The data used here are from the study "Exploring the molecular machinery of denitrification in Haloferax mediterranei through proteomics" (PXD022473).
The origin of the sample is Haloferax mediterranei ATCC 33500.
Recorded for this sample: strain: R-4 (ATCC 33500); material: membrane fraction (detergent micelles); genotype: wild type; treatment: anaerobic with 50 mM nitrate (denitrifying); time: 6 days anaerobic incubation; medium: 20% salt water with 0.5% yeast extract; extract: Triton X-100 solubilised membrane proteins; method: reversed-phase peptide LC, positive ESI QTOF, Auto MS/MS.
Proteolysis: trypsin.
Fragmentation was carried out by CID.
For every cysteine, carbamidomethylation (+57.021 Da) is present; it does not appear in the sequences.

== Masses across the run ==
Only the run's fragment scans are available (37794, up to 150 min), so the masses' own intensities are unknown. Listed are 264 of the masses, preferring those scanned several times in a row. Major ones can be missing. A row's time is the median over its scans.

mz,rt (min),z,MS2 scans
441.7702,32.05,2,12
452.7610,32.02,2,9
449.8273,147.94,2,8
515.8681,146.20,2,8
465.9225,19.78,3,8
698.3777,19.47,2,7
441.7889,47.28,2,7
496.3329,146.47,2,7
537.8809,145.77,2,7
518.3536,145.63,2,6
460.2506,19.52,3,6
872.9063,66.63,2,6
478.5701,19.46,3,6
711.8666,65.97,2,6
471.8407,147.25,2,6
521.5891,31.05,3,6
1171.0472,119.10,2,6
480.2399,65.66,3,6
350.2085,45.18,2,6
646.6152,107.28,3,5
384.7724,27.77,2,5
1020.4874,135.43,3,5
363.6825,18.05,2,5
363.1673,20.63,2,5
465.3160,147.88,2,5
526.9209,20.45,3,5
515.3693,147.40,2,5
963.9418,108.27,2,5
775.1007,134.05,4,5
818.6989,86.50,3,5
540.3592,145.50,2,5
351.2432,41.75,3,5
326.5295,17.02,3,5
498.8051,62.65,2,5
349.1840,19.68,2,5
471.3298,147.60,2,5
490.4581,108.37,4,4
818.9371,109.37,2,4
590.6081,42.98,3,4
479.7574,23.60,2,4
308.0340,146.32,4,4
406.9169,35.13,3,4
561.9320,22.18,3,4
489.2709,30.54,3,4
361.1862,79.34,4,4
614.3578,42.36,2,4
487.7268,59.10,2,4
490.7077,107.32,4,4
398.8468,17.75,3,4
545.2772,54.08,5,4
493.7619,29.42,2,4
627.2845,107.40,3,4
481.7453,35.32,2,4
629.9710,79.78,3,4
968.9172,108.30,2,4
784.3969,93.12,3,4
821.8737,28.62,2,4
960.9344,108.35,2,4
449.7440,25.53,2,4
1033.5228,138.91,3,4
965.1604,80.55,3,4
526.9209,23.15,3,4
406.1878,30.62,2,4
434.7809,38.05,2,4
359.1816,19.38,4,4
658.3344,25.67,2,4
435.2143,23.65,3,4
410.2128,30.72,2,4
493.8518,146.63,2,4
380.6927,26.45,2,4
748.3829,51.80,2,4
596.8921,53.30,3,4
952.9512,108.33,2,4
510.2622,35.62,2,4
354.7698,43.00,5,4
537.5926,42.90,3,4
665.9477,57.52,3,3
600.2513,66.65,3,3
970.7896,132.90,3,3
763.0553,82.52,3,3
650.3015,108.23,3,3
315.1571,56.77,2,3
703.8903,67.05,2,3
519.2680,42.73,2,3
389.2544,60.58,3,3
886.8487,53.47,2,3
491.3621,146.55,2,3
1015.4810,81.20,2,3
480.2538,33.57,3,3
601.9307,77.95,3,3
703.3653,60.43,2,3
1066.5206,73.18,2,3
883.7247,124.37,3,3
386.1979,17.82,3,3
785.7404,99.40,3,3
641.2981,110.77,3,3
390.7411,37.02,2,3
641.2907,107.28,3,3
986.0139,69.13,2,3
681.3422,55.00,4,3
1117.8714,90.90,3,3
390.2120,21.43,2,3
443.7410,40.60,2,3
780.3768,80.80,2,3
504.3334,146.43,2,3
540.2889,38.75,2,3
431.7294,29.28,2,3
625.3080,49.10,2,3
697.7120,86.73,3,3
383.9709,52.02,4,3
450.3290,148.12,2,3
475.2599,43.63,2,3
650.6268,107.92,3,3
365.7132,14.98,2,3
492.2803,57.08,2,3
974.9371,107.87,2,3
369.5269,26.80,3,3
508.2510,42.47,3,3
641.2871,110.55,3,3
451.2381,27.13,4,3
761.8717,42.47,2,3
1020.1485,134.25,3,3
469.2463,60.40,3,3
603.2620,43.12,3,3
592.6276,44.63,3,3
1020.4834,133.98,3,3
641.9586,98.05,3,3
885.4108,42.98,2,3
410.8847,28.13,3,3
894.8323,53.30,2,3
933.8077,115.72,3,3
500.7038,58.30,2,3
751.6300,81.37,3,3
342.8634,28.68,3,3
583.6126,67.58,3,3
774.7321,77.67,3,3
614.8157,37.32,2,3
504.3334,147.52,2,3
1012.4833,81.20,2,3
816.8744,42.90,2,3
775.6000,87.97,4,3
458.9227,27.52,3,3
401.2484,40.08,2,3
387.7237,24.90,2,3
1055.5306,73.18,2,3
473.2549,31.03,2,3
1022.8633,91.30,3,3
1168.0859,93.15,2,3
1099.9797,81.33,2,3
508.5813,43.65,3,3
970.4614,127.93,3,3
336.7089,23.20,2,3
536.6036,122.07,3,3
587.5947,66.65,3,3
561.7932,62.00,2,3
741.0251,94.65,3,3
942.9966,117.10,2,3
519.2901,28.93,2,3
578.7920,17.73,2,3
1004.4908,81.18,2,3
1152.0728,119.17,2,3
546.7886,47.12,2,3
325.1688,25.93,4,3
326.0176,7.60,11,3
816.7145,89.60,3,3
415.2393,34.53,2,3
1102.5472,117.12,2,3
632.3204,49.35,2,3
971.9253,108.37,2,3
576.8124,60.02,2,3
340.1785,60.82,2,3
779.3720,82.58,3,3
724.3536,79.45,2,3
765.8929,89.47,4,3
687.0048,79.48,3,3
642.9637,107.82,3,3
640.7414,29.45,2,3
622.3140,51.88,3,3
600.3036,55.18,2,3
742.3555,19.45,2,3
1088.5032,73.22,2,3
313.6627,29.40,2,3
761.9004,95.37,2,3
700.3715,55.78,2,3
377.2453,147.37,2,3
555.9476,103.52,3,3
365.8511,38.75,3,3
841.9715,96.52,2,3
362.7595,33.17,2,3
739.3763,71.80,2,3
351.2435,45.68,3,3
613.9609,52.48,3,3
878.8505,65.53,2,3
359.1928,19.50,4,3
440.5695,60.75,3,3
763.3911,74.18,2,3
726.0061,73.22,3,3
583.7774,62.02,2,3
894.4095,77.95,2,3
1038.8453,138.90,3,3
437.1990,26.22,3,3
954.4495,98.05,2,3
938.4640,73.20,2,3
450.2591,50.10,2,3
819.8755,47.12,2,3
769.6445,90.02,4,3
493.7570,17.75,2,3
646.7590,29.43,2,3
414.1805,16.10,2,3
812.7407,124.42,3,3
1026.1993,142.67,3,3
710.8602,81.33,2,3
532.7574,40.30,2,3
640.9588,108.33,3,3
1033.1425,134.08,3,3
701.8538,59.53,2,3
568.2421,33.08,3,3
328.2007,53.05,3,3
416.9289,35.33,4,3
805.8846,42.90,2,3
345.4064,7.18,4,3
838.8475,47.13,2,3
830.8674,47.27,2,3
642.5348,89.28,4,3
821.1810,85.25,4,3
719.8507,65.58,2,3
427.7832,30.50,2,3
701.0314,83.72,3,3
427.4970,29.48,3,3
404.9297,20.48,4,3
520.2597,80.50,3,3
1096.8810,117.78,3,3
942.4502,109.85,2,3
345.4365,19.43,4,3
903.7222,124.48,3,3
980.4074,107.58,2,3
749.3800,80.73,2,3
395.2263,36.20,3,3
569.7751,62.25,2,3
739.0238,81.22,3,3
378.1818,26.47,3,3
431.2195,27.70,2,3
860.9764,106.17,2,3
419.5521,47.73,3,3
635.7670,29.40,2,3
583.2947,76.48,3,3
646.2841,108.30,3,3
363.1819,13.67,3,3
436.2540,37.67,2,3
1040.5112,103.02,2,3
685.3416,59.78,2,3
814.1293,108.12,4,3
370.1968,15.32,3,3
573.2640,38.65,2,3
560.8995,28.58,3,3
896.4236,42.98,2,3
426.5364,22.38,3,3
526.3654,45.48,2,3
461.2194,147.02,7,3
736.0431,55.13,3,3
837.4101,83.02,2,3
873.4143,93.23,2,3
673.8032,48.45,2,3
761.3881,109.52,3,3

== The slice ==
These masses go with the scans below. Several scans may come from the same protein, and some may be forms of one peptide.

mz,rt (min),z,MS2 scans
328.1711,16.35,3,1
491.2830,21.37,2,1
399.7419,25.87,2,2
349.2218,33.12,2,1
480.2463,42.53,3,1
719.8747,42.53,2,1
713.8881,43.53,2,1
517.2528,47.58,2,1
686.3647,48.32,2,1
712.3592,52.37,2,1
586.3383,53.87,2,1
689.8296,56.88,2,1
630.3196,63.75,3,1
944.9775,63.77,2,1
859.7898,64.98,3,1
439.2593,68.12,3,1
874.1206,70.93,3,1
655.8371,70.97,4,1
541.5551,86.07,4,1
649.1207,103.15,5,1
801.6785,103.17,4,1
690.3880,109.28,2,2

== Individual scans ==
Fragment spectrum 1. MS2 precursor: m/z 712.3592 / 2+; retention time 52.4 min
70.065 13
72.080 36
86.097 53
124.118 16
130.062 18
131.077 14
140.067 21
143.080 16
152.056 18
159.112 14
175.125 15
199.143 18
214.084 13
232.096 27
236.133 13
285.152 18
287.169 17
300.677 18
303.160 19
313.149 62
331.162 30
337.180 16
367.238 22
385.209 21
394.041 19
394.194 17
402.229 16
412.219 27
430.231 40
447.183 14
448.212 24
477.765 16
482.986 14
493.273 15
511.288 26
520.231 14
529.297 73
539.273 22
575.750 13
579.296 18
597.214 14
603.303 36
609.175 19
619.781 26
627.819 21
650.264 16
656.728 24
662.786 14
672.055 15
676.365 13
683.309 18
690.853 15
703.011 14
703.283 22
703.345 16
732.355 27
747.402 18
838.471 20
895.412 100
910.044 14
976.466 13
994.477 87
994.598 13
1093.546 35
Assignment: SGSVVVYEVEEAR (confidence 99%)
Assigned peaks: {"imm. V": 72.08, "internal VV": 199.14, "b3-H2O": 214.08, "b3": 232.10, "b4-H2O": 313.15, "b4": 331.16, "b5-H2O": 412.22, "b5": 430.23, "y7 2+": 448.21, "b6-H2O": 511.29, "b6": 529.30, "y5": 603.30, "precursor-H2O 2+": 703.35, "y6": 732.36, "y7": 895.41, "y8-H2O": 976.47, "y8": 994.48, "y9": 1093.55}

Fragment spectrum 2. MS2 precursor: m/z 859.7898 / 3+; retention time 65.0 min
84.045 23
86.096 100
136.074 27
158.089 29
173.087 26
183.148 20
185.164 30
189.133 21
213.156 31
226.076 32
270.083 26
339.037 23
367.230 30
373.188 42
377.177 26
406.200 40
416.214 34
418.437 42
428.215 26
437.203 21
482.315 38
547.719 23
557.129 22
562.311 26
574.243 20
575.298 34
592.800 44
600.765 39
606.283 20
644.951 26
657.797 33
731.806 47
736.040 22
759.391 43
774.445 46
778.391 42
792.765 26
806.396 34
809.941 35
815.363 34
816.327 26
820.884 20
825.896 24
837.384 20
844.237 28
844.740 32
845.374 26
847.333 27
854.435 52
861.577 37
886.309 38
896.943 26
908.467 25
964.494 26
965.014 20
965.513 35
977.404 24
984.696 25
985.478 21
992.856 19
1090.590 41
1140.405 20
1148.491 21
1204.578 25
Assignment: SDVPIHIAEPDASYVTGQSKPPIR (confidence 60%)
Assigned peaks: {"imm. E-H2O": 84.05, "imm. L/I": 86.10, "imm. Y": 136.07, "y4": 482.32, "y17 2+": 908.47, "y18 2+": 965.01, "y18 2+ 13C": 965.51}

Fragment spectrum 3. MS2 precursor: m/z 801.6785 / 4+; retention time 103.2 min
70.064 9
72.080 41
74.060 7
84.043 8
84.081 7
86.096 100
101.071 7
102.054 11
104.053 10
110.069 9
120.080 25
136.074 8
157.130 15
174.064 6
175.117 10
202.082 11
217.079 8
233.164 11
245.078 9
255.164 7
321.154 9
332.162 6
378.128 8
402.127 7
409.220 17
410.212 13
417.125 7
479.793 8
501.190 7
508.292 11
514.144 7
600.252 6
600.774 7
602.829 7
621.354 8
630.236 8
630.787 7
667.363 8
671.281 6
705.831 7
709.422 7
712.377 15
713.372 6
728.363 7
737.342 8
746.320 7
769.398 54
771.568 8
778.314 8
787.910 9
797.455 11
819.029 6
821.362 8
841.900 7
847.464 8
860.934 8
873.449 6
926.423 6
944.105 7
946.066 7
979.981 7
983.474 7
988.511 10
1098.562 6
Assignment: LFSPLLERPTNPVEVVNDGDELGGFVAYR (confidence 60%)
Assigned peaks: {"imm. P": 70.06, "imm. V": 72.08, "imm. T": 74.06, "imm. L/I": 86.10, "imm. E": 102.05, "imm. F": 120.08, "imm. Y": 136.07, "y1": 175.12, "a2": 233.16, "internal DE": 245.08, "y2-NH3": 321.15, "internal FSP": 332.16, "internal NDGD": 402.13, "y3": 409.22, "internal DGDE": 417.13, "y4": 508.29, "y6": 712.38, "y7": 769.40}

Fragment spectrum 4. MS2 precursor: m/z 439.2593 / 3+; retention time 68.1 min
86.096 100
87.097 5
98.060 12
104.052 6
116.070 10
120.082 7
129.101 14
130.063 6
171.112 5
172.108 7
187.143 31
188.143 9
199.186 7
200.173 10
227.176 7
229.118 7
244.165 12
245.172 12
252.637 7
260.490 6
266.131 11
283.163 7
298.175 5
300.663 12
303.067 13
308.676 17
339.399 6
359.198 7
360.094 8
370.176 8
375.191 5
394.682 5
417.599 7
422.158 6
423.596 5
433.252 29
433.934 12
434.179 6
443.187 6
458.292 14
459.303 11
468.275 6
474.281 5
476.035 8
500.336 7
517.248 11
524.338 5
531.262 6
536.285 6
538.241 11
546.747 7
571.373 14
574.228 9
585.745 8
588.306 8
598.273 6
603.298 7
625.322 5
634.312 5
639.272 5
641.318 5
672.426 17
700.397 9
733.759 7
Assignment: MKN(+0.98)GVLTITLPK (confidence 50%)
Assigned peaks: {"imm. L/I": 86.10, "imm. M": 104.05, "y1-H2O": 129.10, "y2": 244.17, "b5 2+": 266.13, "precursor-H2O 3+": 433.25, "y4": 458.29, "b5": 531.26, "y5": 571.37, "y6": 672.43}

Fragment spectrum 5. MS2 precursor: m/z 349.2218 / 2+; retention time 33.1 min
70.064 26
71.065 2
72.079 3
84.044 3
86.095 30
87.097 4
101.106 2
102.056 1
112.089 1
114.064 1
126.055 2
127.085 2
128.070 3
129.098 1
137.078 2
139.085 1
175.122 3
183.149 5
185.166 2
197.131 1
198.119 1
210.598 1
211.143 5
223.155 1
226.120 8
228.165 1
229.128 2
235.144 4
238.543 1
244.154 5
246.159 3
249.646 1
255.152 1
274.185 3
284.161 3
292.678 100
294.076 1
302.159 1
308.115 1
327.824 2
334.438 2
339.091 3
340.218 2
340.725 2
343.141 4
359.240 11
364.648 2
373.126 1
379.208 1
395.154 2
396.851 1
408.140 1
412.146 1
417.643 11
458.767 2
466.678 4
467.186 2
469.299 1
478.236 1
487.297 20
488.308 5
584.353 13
Assignment: unknown

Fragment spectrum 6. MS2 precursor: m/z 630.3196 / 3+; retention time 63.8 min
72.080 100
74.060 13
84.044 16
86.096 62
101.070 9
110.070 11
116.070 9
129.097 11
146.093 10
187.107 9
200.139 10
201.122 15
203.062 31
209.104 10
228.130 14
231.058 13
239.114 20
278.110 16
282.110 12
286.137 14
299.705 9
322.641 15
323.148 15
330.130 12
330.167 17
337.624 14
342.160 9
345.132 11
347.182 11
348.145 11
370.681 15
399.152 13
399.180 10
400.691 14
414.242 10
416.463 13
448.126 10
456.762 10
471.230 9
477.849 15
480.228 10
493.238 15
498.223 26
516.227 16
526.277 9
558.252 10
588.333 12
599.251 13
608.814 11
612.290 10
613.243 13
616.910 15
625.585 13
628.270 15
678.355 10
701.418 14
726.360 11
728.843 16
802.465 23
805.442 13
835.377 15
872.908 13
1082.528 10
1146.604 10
Assignment: DDVSVQVTDQTLQIEAK (confidence 99%)
Assigned peaks: {"imm. V": 72.08, "y1 2+": 74.06, "imm. E-H2O": 84.04, "imm. L/I": 86.10, "imm. Q": 101.07, "internal VS": 187.11, "y2-H2O": 200.14, "y2-NH3": 201.12, "a2": 203.06, "b2": 231.06, "b3": 330.13, "y3-NH3": 330.17, "b4-H2O": 399.15, "y8-H2O 2+": 456.76, "b5-H2O": 498.22, "b5": 516.23, "y5": 588.33, "y12-H2O 2+": 678.36, "y6": 701.42, "y7": 802.47, "y10": 1146.60}

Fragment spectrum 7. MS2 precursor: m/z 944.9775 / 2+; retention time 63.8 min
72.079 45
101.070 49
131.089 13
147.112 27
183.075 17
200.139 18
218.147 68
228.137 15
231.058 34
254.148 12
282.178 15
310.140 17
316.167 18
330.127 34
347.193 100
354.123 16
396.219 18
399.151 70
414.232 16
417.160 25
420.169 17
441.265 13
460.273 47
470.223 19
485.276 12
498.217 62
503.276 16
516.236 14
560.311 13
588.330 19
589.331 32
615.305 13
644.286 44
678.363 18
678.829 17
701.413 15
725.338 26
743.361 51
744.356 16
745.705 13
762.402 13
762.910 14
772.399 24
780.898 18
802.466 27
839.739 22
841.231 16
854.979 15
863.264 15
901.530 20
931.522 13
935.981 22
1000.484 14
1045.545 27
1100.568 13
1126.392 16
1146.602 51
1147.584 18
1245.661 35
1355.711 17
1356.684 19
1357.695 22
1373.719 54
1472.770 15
The same neutral mass as scan 6, at another charge and at about the same time. Shared peaks include that scan's b2, b3, b5, y5, y6, y7 and y10.
Assignment: DDVSVQVTDQTLQIEAK (confidence 99%)
Assigned peaks: {"imm. V": 72.08, "imm. Q": 101.07, "y1": 147.11, "y2-H2O": 200.14, "y2": 218.15, "b2": 231.06, "b3": 330.13, "y3": 347.19, "b4-H2O": 399.15, "internal VSVQ": 414.23, "b4": 417.16, "y4": 460.27, "b5-H2O": 498.22, "b5": 516.24, "y5": 588.33, "b6": 644.29, "y12-H2O 2+": 678.36, "y6": 701.41, "b7-H2O": 725.34, "b7": 743.36, "y7": 802.47, "precursor-H2O 2+": 935.98, "y9": 1045.55, "y10": 1146.60, "y11": 1245.66, "y12-H2O": 1355.71, "y12-NH3": 1356.68, "y12-NH3 13C": 1357.70, "y12": 1373.72, "y13": 1472.77}

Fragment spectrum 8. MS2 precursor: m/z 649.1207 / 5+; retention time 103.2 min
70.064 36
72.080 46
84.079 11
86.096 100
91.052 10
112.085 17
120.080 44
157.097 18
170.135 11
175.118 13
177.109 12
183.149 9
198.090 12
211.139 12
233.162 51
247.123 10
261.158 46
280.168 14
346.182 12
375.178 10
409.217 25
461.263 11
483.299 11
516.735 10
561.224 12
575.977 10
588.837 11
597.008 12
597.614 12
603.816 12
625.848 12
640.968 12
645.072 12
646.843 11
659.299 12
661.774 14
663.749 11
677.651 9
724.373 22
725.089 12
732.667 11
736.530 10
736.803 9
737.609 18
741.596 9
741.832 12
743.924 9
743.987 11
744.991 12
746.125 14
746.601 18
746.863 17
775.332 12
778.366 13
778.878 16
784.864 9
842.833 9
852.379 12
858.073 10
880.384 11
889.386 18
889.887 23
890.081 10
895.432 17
Assignment: unknown

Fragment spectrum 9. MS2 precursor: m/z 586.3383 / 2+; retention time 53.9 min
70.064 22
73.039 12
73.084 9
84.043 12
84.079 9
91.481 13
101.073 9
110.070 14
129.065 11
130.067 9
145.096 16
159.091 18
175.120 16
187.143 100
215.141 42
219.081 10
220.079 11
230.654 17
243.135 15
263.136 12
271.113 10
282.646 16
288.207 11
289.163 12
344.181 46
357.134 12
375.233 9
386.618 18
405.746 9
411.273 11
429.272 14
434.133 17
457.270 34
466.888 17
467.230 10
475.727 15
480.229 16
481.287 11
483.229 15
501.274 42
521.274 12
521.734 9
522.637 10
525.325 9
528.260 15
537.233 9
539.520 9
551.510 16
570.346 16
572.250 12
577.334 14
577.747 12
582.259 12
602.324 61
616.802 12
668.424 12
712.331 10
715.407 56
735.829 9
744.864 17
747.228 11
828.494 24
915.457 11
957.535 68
Assignment: TIEILTPTQR (confidence 99%)
Assigned peaks: {"imm. P": 70.06, "y1": 175.12, "a2": 187.14, "b2": 215.14, "internal IE": 243.14, "b3": 344.18, "y7-H2O 2+": 405.75, "a4": 429.27, "b4": 457.27, "y4": 501.27, "b5": 570.35, "precursor-H2O 2+": 577.33, "y5": 602.32, "y6": 715.41, "y7": 828.49, "y8": 957.54}

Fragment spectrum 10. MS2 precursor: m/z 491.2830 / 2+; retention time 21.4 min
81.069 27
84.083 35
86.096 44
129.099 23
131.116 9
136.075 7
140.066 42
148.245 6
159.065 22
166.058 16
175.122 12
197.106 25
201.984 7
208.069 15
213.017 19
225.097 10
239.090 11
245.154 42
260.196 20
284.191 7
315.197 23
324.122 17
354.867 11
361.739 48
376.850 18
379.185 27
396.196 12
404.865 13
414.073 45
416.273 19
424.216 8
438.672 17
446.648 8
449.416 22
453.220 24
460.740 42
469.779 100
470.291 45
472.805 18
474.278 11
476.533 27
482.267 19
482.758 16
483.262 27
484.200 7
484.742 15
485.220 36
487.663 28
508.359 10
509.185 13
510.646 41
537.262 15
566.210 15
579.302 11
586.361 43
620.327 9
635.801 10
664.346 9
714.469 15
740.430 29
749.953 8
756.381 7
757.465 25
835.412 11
Assignment: SHK(+43.01)GLLQR (confidence 35%)
Assigned peaks: {"imm. L/I": 86.10, "y1": 175.12, "a2": 197.11, "b2": 225.10, "b3": 396.20, "b4": 453.22, "y5": 586.36, "y6-NH3": 740.43, "y6": 757.47}

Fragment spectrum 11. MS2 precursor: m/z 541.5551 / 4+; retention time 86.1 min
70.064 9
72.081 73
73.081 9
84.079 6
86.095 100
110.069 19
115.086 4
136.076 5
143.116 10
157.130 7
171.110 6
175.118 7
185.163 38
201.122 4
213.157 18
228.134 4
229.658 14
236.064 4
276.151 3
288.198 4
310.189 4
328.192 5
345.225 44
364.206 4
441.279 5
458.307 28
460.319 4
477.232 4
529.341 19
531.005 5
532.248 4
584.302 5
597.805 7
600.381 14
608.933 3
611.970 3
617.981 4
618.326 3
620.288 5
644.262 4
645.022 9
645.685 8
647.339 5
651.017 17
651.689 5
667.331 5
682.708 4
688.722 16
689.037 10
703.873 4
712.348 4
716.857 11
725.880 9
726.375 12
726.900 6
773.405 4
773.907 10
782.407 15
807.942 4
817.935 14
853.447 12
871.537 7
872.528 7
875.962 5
Assignment: VLVTHYDLDHVGTLAALGLR (confidence 99%)
Assigned peaks: {"imm. V": 72.08, "imm. L/I": 86.10, "imm. H": 110.07, "imm. Y": 136.08, "y1": 175.12, "a2": 185.16, "internal VT": 201.12, "b2": 213.16, "y4 2+": 229.66, "y2": 288.20, "y3-NH3": 328.19, "y3": 345.23, "y4-NH3": 441.28, "y4": 458.31, "y5": 529.34, "y16 3+": 584.30, "y6": 600.38, "y18 3+": 651.02, "y19 3+": 688.72, "b13-H2O 2+": 716.86, "b13 2+": 725.88, "b13 2+ 13C": 726.38, "b14-H2O 2+": 773.41, "b14 2+": 782.41, "b15 2+": 817.94, "b16 2+": 853.45, "y9": 871.54, "y16 2+": 875.96}

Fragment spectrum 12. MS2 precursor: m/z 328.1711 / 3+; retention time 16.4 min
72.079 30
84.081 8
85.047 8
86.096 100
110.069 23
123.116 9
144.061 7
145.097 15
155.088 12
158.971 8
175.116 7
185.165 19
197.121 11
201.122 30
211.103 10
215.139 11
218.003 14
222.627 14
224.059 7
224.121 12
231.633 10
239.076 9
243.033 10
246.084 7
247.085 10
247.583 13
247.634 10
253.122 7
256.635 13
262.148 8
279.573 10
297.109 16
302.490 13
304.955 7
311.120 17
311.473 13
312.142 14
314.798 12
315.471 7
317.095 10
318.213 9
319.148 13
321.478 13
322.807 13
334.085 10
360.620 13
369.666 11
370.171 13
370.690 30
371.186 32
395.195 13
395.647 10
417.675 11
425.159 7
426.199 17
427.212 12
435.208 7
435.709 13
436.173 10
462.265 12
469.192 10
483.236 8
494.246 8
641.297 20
Assignment: LEVEEAHR (confidence 98%)
Assigned peaks: {"imm. V": 72.08, "imm. L/I": 86.10, "imm. H": 110.07, "y1": 175.12, "a2": 215.14, "y4 2+": 256.64, "y6 2+": 370.69, "y7-H2O 2+": 426.20, "y7 2+": 435.21, "y4-H2O": 494.25, "y5": 641.30}

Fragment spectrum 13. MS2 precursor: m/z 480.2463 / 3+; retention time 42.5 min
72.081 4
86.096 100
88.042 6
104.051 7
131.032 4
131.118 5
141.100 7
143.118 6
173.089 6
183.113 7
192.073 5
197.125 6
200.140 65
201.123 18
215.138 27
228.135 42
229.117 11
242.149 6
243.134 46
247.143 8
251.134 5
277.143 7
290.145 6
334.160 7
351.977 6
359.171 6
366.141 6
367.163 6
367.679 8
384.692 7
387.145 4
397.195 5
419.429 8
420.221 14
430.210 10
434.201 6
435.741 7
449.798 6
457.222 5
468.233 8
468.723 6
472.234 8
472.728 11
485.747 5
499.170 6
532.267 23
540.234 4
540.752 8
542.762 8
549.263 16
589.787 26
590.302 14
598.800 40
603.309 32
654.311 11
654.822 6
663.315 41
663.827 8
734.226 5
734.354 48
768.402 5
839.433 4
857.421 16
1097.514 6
Relative to scan 12, the neutral mass is about 456.23 Da heavier. Moved by the same mass, divided by the ion's charge: that scan's y5 to 1097.51 (y9 here), y6 2+ to 598.80 (y10 2+ here), y7 2+ to 663.32 (y11 2+ here).
Assignment: LEVEEAHRVDIE (confidence 99%)
Assigned peaks: {"imm. V": 72.08, "imm. L/I": 86.10, "internal EV-CO": 201.12, "a2": 215.14, "internal EV": 229.12, "b2": 243.13, "y7 2+": 420.22, "y4-H2O": 457.22, "y9-NH3 2+": 540.75, "y9 2+": 549.26, "b10 2+": 589.79, "y10 2+": 598.80, "y11-H2O 2+": 654.31, "y11 2+": 663.32, "y6": 768.40, "y7": 839.43, "y9": 1097.51}

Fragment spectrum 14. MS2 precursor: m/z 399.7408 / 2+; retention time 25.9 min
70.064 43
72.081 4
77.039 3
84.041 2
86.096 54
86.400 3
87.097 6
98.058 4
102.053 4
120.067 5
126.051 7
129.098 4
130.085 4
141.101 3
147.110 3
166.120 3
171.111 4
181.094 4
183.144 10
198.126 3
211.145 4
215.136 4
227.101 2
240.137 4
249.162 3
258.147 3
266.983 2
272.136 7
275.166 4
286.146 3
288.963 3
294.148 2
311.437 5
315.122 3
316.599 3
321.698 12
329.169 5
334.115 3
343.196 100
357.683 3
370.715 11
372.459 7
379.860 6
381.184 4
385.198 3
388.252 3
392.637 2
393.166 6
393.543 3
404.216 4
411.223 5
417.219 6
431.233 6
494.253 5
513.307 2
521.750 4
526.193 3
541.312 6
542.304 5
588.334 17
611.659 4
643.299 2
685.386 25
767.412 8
Assignment: LPAEIQK (confidence 95%)
Assigned peaks: {"imm. P": 70.06, "imm. L/I": 86.10, "y1-NH3": 130.09, "y1": 147.11, "b2": 211.15, "y2-NH3": 258.15, "y2": 275.17, "y6 2+": 343.20, "y3": 388.25, "b4": 411.22, "y5": 588.33, "y6": 685.39}

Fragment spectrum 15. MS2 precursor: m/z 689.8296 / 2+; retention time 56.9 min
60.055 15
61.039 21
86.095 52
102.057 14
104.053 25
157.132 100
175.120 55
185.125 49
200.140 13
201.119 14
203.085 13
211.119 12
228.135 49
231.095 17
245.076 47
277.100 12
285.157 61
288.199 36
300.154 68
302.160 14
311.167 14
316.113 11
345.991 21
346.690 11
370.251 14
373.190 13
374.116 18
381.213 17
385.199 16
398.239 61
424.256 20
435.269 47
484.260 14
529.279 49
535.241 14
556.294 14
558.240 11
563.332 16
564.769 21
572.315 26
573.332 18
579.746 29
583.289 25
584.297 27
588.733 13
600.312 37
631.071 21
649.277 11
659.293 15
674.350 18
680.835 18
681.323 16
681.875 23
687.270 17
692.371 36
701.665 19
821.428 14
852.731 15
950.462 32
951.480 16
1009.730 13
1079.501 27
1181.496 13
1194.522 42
Assignment: ALDEEEEQFLR (confidence 99%)
Assigned peaks: {"imm. L/I": 86.10, "a2": 157.13, "y1": 175.12, "b2": 185.13, "internal DE": 245.08, "y2": 288.20, "b3": 300.15, "y5 2+": 346.69, "internal DEE": 374.12, "y3": 435.27, "b5": 558.24, "y4": 563.33, "y5-H2O": 674.35, "precursor-H2O 2+": 680.84, "precursor-NH3 2+": 681.32, "b6": 687.27, "y5": 692.37, "y6": 821.43, "y7": 950.46, "y8": 1079.50, "y9": 1194.52}

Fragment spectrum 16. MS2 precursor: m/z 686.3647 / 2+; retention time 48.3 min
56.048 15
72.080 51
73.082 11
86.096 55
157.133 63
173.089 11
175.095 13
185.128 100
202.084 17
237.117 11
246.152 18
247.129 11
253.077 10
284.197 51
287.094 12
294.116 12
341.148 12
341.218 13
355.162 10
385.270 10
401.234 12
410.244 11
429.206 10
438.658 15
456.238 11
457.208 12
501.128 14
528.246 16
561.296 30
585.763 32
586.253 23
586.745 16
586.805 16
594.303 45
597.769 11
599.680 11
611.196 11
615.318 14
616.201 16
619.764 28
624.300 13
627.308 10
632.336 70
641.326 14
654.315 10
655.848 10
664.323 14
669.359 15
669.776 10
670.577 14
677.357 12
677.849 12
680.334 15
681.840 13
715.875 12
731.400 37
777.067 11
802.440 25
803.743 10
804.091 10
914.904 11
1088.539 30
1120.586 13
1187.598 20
Assignment: ALVGDNAVASEVAR (confidence 99%)
Assigned peaks: {"imm. V": 72.08, "imm. V 13C": 73.08, "imm. L/I": 86.10, "a2": 157.13, "b2": 185.13, "y2": 246.15, "b3": 284.20, "b4": 341.22, "b5": 456.24, "y5": 561.30, "y12 2+": 594.30, "y6-NH3": 615.32, "b7-NH3": 624.30, "y6": 632.34, "b7": 641.33, "precursor-H2O 2+": 677.36, "precursor-NH3 2+": 677.85, "y7": 731.40, "y8": 802.44, "y11": 1088.54, "y12": 1187.60}

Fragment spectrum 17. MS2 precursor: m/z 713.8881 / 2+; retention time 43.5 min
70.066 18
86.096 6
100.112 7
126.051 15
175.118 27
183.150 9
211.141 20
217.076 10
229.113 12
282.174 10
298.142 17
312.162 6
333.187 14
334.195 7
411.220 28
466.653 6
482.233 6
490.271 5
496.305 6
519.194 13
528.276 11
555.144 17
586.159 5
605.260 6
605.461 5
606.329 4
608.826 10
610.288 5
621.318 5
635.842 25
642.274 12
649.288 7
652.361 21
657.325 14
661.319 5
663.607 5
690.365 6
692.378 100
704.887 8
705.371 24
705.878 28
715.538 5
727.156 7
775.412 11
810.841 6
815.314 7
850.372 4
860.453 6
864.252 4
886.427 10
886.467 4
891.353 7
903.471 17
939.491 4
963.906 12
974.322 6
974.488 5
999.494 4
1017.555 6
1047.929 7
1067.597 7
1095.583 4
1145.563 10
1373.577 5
Compared with scan 14, the neutral mass is about 628.29 Da heavier. The peaks in common include that scan's b2 and b4. Moved by the same mass: that scan's y1 to 775.41 (y7 here), y2 to 903.47 (y8 here).
Assignment: LPAEIQK(+43.01)DGVSAR (confidence 75%)
Assigned peaks: {"imm. P": 70.07, "imm. L/I": 86.10, "y1": 175.12, "a2": 183.15, "b2": 211.14, "y3": 333.19, "b4": 411.22, "internal IQK(+43.01)D": 528.28, "y11 2+": 608.83, "b6": 652.36, "precursor-H2O 2+": 704.89, "precursor-NH3 2+": 705.37, "precursor-NH3 2+ 13C": 705.88, "y7": 775.41, "y8-NH3": 886.43, "y8": 903.47}

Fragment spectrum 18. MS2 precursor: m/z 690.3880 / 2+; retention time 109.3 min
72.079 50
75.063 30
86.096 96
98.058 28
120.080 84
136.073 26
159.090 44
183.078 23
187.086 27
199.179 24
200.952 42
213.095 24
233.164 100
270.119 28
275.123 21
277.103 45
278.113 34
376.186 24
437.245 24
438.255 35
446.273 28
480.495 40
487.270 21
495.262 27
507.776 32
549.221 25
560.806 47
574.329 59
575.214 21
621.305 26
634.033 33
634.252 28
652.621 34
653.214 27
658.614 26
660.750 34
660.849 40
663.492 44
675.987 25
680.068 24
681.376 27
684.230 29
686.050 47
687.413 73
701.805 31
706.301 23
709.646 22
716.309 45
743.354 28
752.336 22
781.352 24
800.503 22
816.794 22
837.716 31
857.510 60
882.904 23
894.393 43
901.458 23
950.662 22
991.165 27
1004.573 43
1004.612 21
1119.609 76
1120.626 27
Assignment: FLDFGLLQSLAR (confidence 99%)
Assigned peaks: {"imm. L/I": 86.10, "imm. F": 120.08, "a2": 233.16, "b3": 376.19, "y4": 446.27, "y5": 574.33, "precursor-H2O 2+": 681.38, "y6": 687.41, "y7": 800.50, "y8": 857.51, "y9": 1004.57, "y10": 1119.61}

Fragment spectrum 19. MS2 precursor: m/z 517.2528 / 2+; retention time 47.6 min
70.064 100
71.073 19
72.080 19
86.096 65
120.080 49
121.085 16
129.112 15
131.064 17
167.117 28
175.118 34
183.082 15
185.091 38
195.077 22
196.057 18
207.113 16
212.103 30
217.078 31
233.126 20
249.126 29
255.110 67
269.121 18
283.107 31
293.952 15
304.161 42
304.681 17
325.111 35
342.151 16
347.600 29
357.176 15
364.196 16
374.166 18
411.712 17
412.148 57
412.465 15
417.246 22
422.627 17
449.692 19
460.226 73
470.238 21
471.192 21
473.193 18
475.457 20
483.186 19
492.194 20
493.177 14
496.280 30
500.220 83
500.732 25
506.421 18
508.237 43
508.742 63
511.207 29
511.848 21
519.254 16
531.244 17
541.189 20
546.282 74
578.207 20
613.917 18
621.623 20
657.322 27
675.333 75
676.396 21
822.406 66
Assignment: NPFEEIER (confidence 99%)
Assigned peaks: {"imm. P": 70.06, "imm. L/I": 86.10, "imm. F": 120.08, "imm. R": 129.11, "y1": 175.12, "b2-NH3": 195.08, "b2": 212.10, "y2": 304.16, "b3-NH3": 342.15, "y3": 417.25, "y7 2+": 460.23, "b4-NH3": 471.19, "precursor-H2O 2+": 508.24, "precursor-NH3 2+": 508.74, "y4": 546.28, "y5-H2O": 657.32, "y5": 675.33, "y6": 822.41}

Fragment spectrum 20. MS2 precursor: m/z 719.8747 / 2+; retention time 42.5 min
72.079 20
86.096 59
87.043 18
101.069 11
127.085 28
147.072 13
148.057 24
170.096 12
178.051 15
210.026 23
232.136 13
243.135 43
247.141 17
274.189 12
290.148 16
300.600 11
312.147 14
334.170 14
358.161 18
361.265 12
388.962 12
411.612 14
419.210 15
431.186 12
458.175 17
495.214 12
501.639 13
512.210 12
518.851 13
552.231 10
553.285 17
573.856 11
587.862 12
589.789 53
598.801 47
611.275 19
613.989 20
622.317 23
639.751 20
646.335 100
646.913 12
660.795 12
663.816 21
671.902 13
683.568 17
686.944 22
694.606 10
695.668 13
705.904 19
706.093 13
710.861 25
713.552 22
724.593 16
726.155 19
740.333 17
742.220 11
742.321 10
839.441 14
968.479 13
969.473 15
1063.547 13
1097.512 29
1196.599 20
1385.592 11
The same neutral mass as scan 13, at another charge and at about the same time. Shared peaks include scan 13's b2, b10 2+, y7, y9 and y10 2+.
Assignment: LEVEEAHRVDIE (confidence 90%)
Assigned peaks: {"imm. V": 72.08, "imm. L/I": 86.10, "b2": 243.14, "y3-H2O": 358.16, "b10 2+": 589.79, "y10 2+": 598.80, "b11 2+": 646.34, "precursor-H2O 2+": 710.86, "y7": 839.44, "y8": 968.48, "b9": 1063.55, "y9": 1097.51, "y10": 1196.60}

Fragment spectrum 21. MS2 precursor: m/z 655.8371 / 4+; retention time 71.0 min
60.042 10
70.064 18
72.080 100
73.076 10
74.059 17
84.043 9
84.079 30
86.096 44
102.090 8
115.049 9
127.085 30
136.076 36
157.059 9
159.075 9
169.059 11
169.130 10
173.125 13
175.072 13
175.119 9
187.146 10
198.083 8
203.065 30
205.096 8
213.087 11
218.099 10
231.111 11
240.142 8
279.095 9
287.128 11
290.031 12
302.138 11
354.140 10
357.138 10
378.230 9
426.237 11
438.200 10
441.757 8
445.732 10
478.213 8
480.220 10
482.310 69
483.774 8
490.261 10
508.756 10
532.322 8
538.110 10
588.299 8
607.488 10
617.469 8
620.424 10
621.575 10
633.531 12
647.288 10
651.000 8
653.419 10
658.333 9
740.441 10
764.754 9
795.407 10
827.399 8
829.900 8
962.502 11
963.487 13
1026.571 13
Assignment: SDVPIHIAEPDASYVTGQSK(+43.01)PPIR (confidence 40%)
Assigned peaks: {"imm. P": 70.06, "imm. V": 72.08, "imm. E-H2O": 84.04, "imm. L/I": 86.10, "imm. Y": 136.08, "a2": 175.07, "y1": 175.12, "b2": 203.07, "internal PD": 213.09, "b3": 302.14, "y7-NH3 2+": 426.24, "y4": 482.31, "internal PIHIA": 532.32, "y5": 653.42, "y6": 740.44, "b9": 962.50, "y9": 1026.57}

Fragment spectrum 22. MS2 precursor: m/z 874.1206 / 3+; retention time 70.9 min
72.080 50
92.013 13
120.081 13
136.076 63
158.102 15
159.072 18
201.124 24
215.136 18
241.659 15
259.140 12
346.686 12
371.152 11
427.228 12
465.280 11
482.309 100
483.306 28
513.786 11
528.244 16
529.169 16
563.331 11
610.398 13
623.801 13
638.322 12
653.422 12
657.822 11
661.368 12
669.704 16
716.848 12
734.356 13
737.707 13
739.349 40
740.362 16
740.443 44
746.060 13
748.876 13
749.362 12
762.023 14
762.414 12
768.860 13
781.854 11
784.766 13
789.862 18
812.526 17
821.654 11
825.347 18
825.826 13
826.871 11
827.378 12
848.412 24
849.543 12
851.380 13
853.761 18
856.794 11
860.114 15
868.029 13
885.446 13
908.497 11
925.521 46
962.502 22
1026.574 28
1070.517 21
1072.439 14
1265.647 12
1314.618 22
Assignment: SDVPIHIAEPDASYVTGQSK(+43.01)PPIR (confidence 40%)
Assigned peaks: {"imm. V": 72.08, "imm. Y": 136.08, "internal VT": 201.12, "y4 2+": 241.66, "internal SK(+43.01)": 259.14, "y4-NH3": 465.28, "y4": 482.31, "y9 2+": 513.79, "y10 2+": 563.33, "y5": 653.42, "b13-H2O 2+": 657.82, "internal PIHIAE": 661.37, "b14-H2O 2+": 739.35, "y6": 740.44, "b7": 762.41, "b16 2+": 848.41, "y16-H2O 2+": 885.45, "y8-NH3": 908.50, "y8": 925.52, "b9": 962.50, "y9": 1026.57, "b13-H2O": 1314.62}

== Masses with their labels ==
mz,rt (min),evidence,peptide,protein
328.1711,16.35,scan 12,LEVEEAHR,hsp20
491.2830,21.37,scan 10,SHK(+43.01)GLLQR (only a guess),"gloB, if the peptide is right"
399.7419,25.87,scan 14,LPAEIQK,hsp20
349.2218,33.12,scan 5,not assigned,-
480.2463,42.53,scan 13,LEVEEAHRVDIE,hsp20
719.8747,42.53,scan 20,LEVEEAHRVDIE,hsp20
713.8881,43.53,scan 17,LPAEIQK(+43.01)DGVSAR (uncertain),"hsp20, if the peptide is right"
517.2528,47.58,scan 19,NPFEEIER,hsp20
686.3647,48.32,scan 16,ALVGDNAVASEVAR,Chlor_Arch_YYY domain-containing protein (I3R2C6)
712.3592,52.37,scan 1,SGSVVVYEVEEAR,Chlor_Arch_YYY domain-containing protein (I3R2C6)
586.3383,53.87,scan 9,TIEILTPTQR,Chlor_Arch_YYY domain-containing protein (I3R2C6)
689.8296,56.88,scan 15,ALDEEEEQFLR,hsp20
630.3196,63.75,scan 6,DDVSVQVTDQTLQIEAK,hsp20
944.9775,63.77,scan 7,DDVSVQVTDQTLQIEAK,hsp20
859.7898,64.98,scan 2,SDVPIHIAEPDASYVTGQSKPPIR (uncertain),"gloB, if the peptide is right"
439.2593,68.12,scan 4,MKN(+0.98)GVLTITLPK (uncertain),"hsp20, if the peptide is right"
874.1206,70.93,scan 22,SDVPIHIAEPDASYVTGQSK(+43.01)PPIR (only a guess),"gloB, if the peptide is right"
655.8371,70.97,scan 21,SDVPIHIAEPDASYVTGQSK(+43.01)PPIR (only a guess),"gloB, if the peptide is right"
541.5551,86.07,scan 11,VLVTHYDLDHVGTLAALGLR,gloB
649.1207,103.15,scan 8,not assigned,-
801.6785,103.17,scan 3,LFSPLLERPTNPVEVVNDGDELGGFVAYR (uncertain),"gloB, if the peptide is right"
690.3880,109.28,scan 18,FLDFGLLQSLAR,Chlor_Arch_YYY domain-containing protein (I3R2C6)

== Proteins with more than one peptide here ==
- Scans 1, 9, 16 and 18: 4 peptides of Chlor_Arch_YYY domain-containing protein (HFX_0662, I3R2C6). These scans cover residues 135-146, 384-397, 432-441 and 775-787 of its 789 residues.
- Scans 6, 7, 12, 13, 14, 15, 19 and 20: 6 peptides of Heat-shock protein Hsp20 (hsp20, I3R9S2). These scans cover residues 5-12, 67-83, 87-97, 111-117 and 136-147 of its 147 residues. Scans 4 and 17 may belong here too.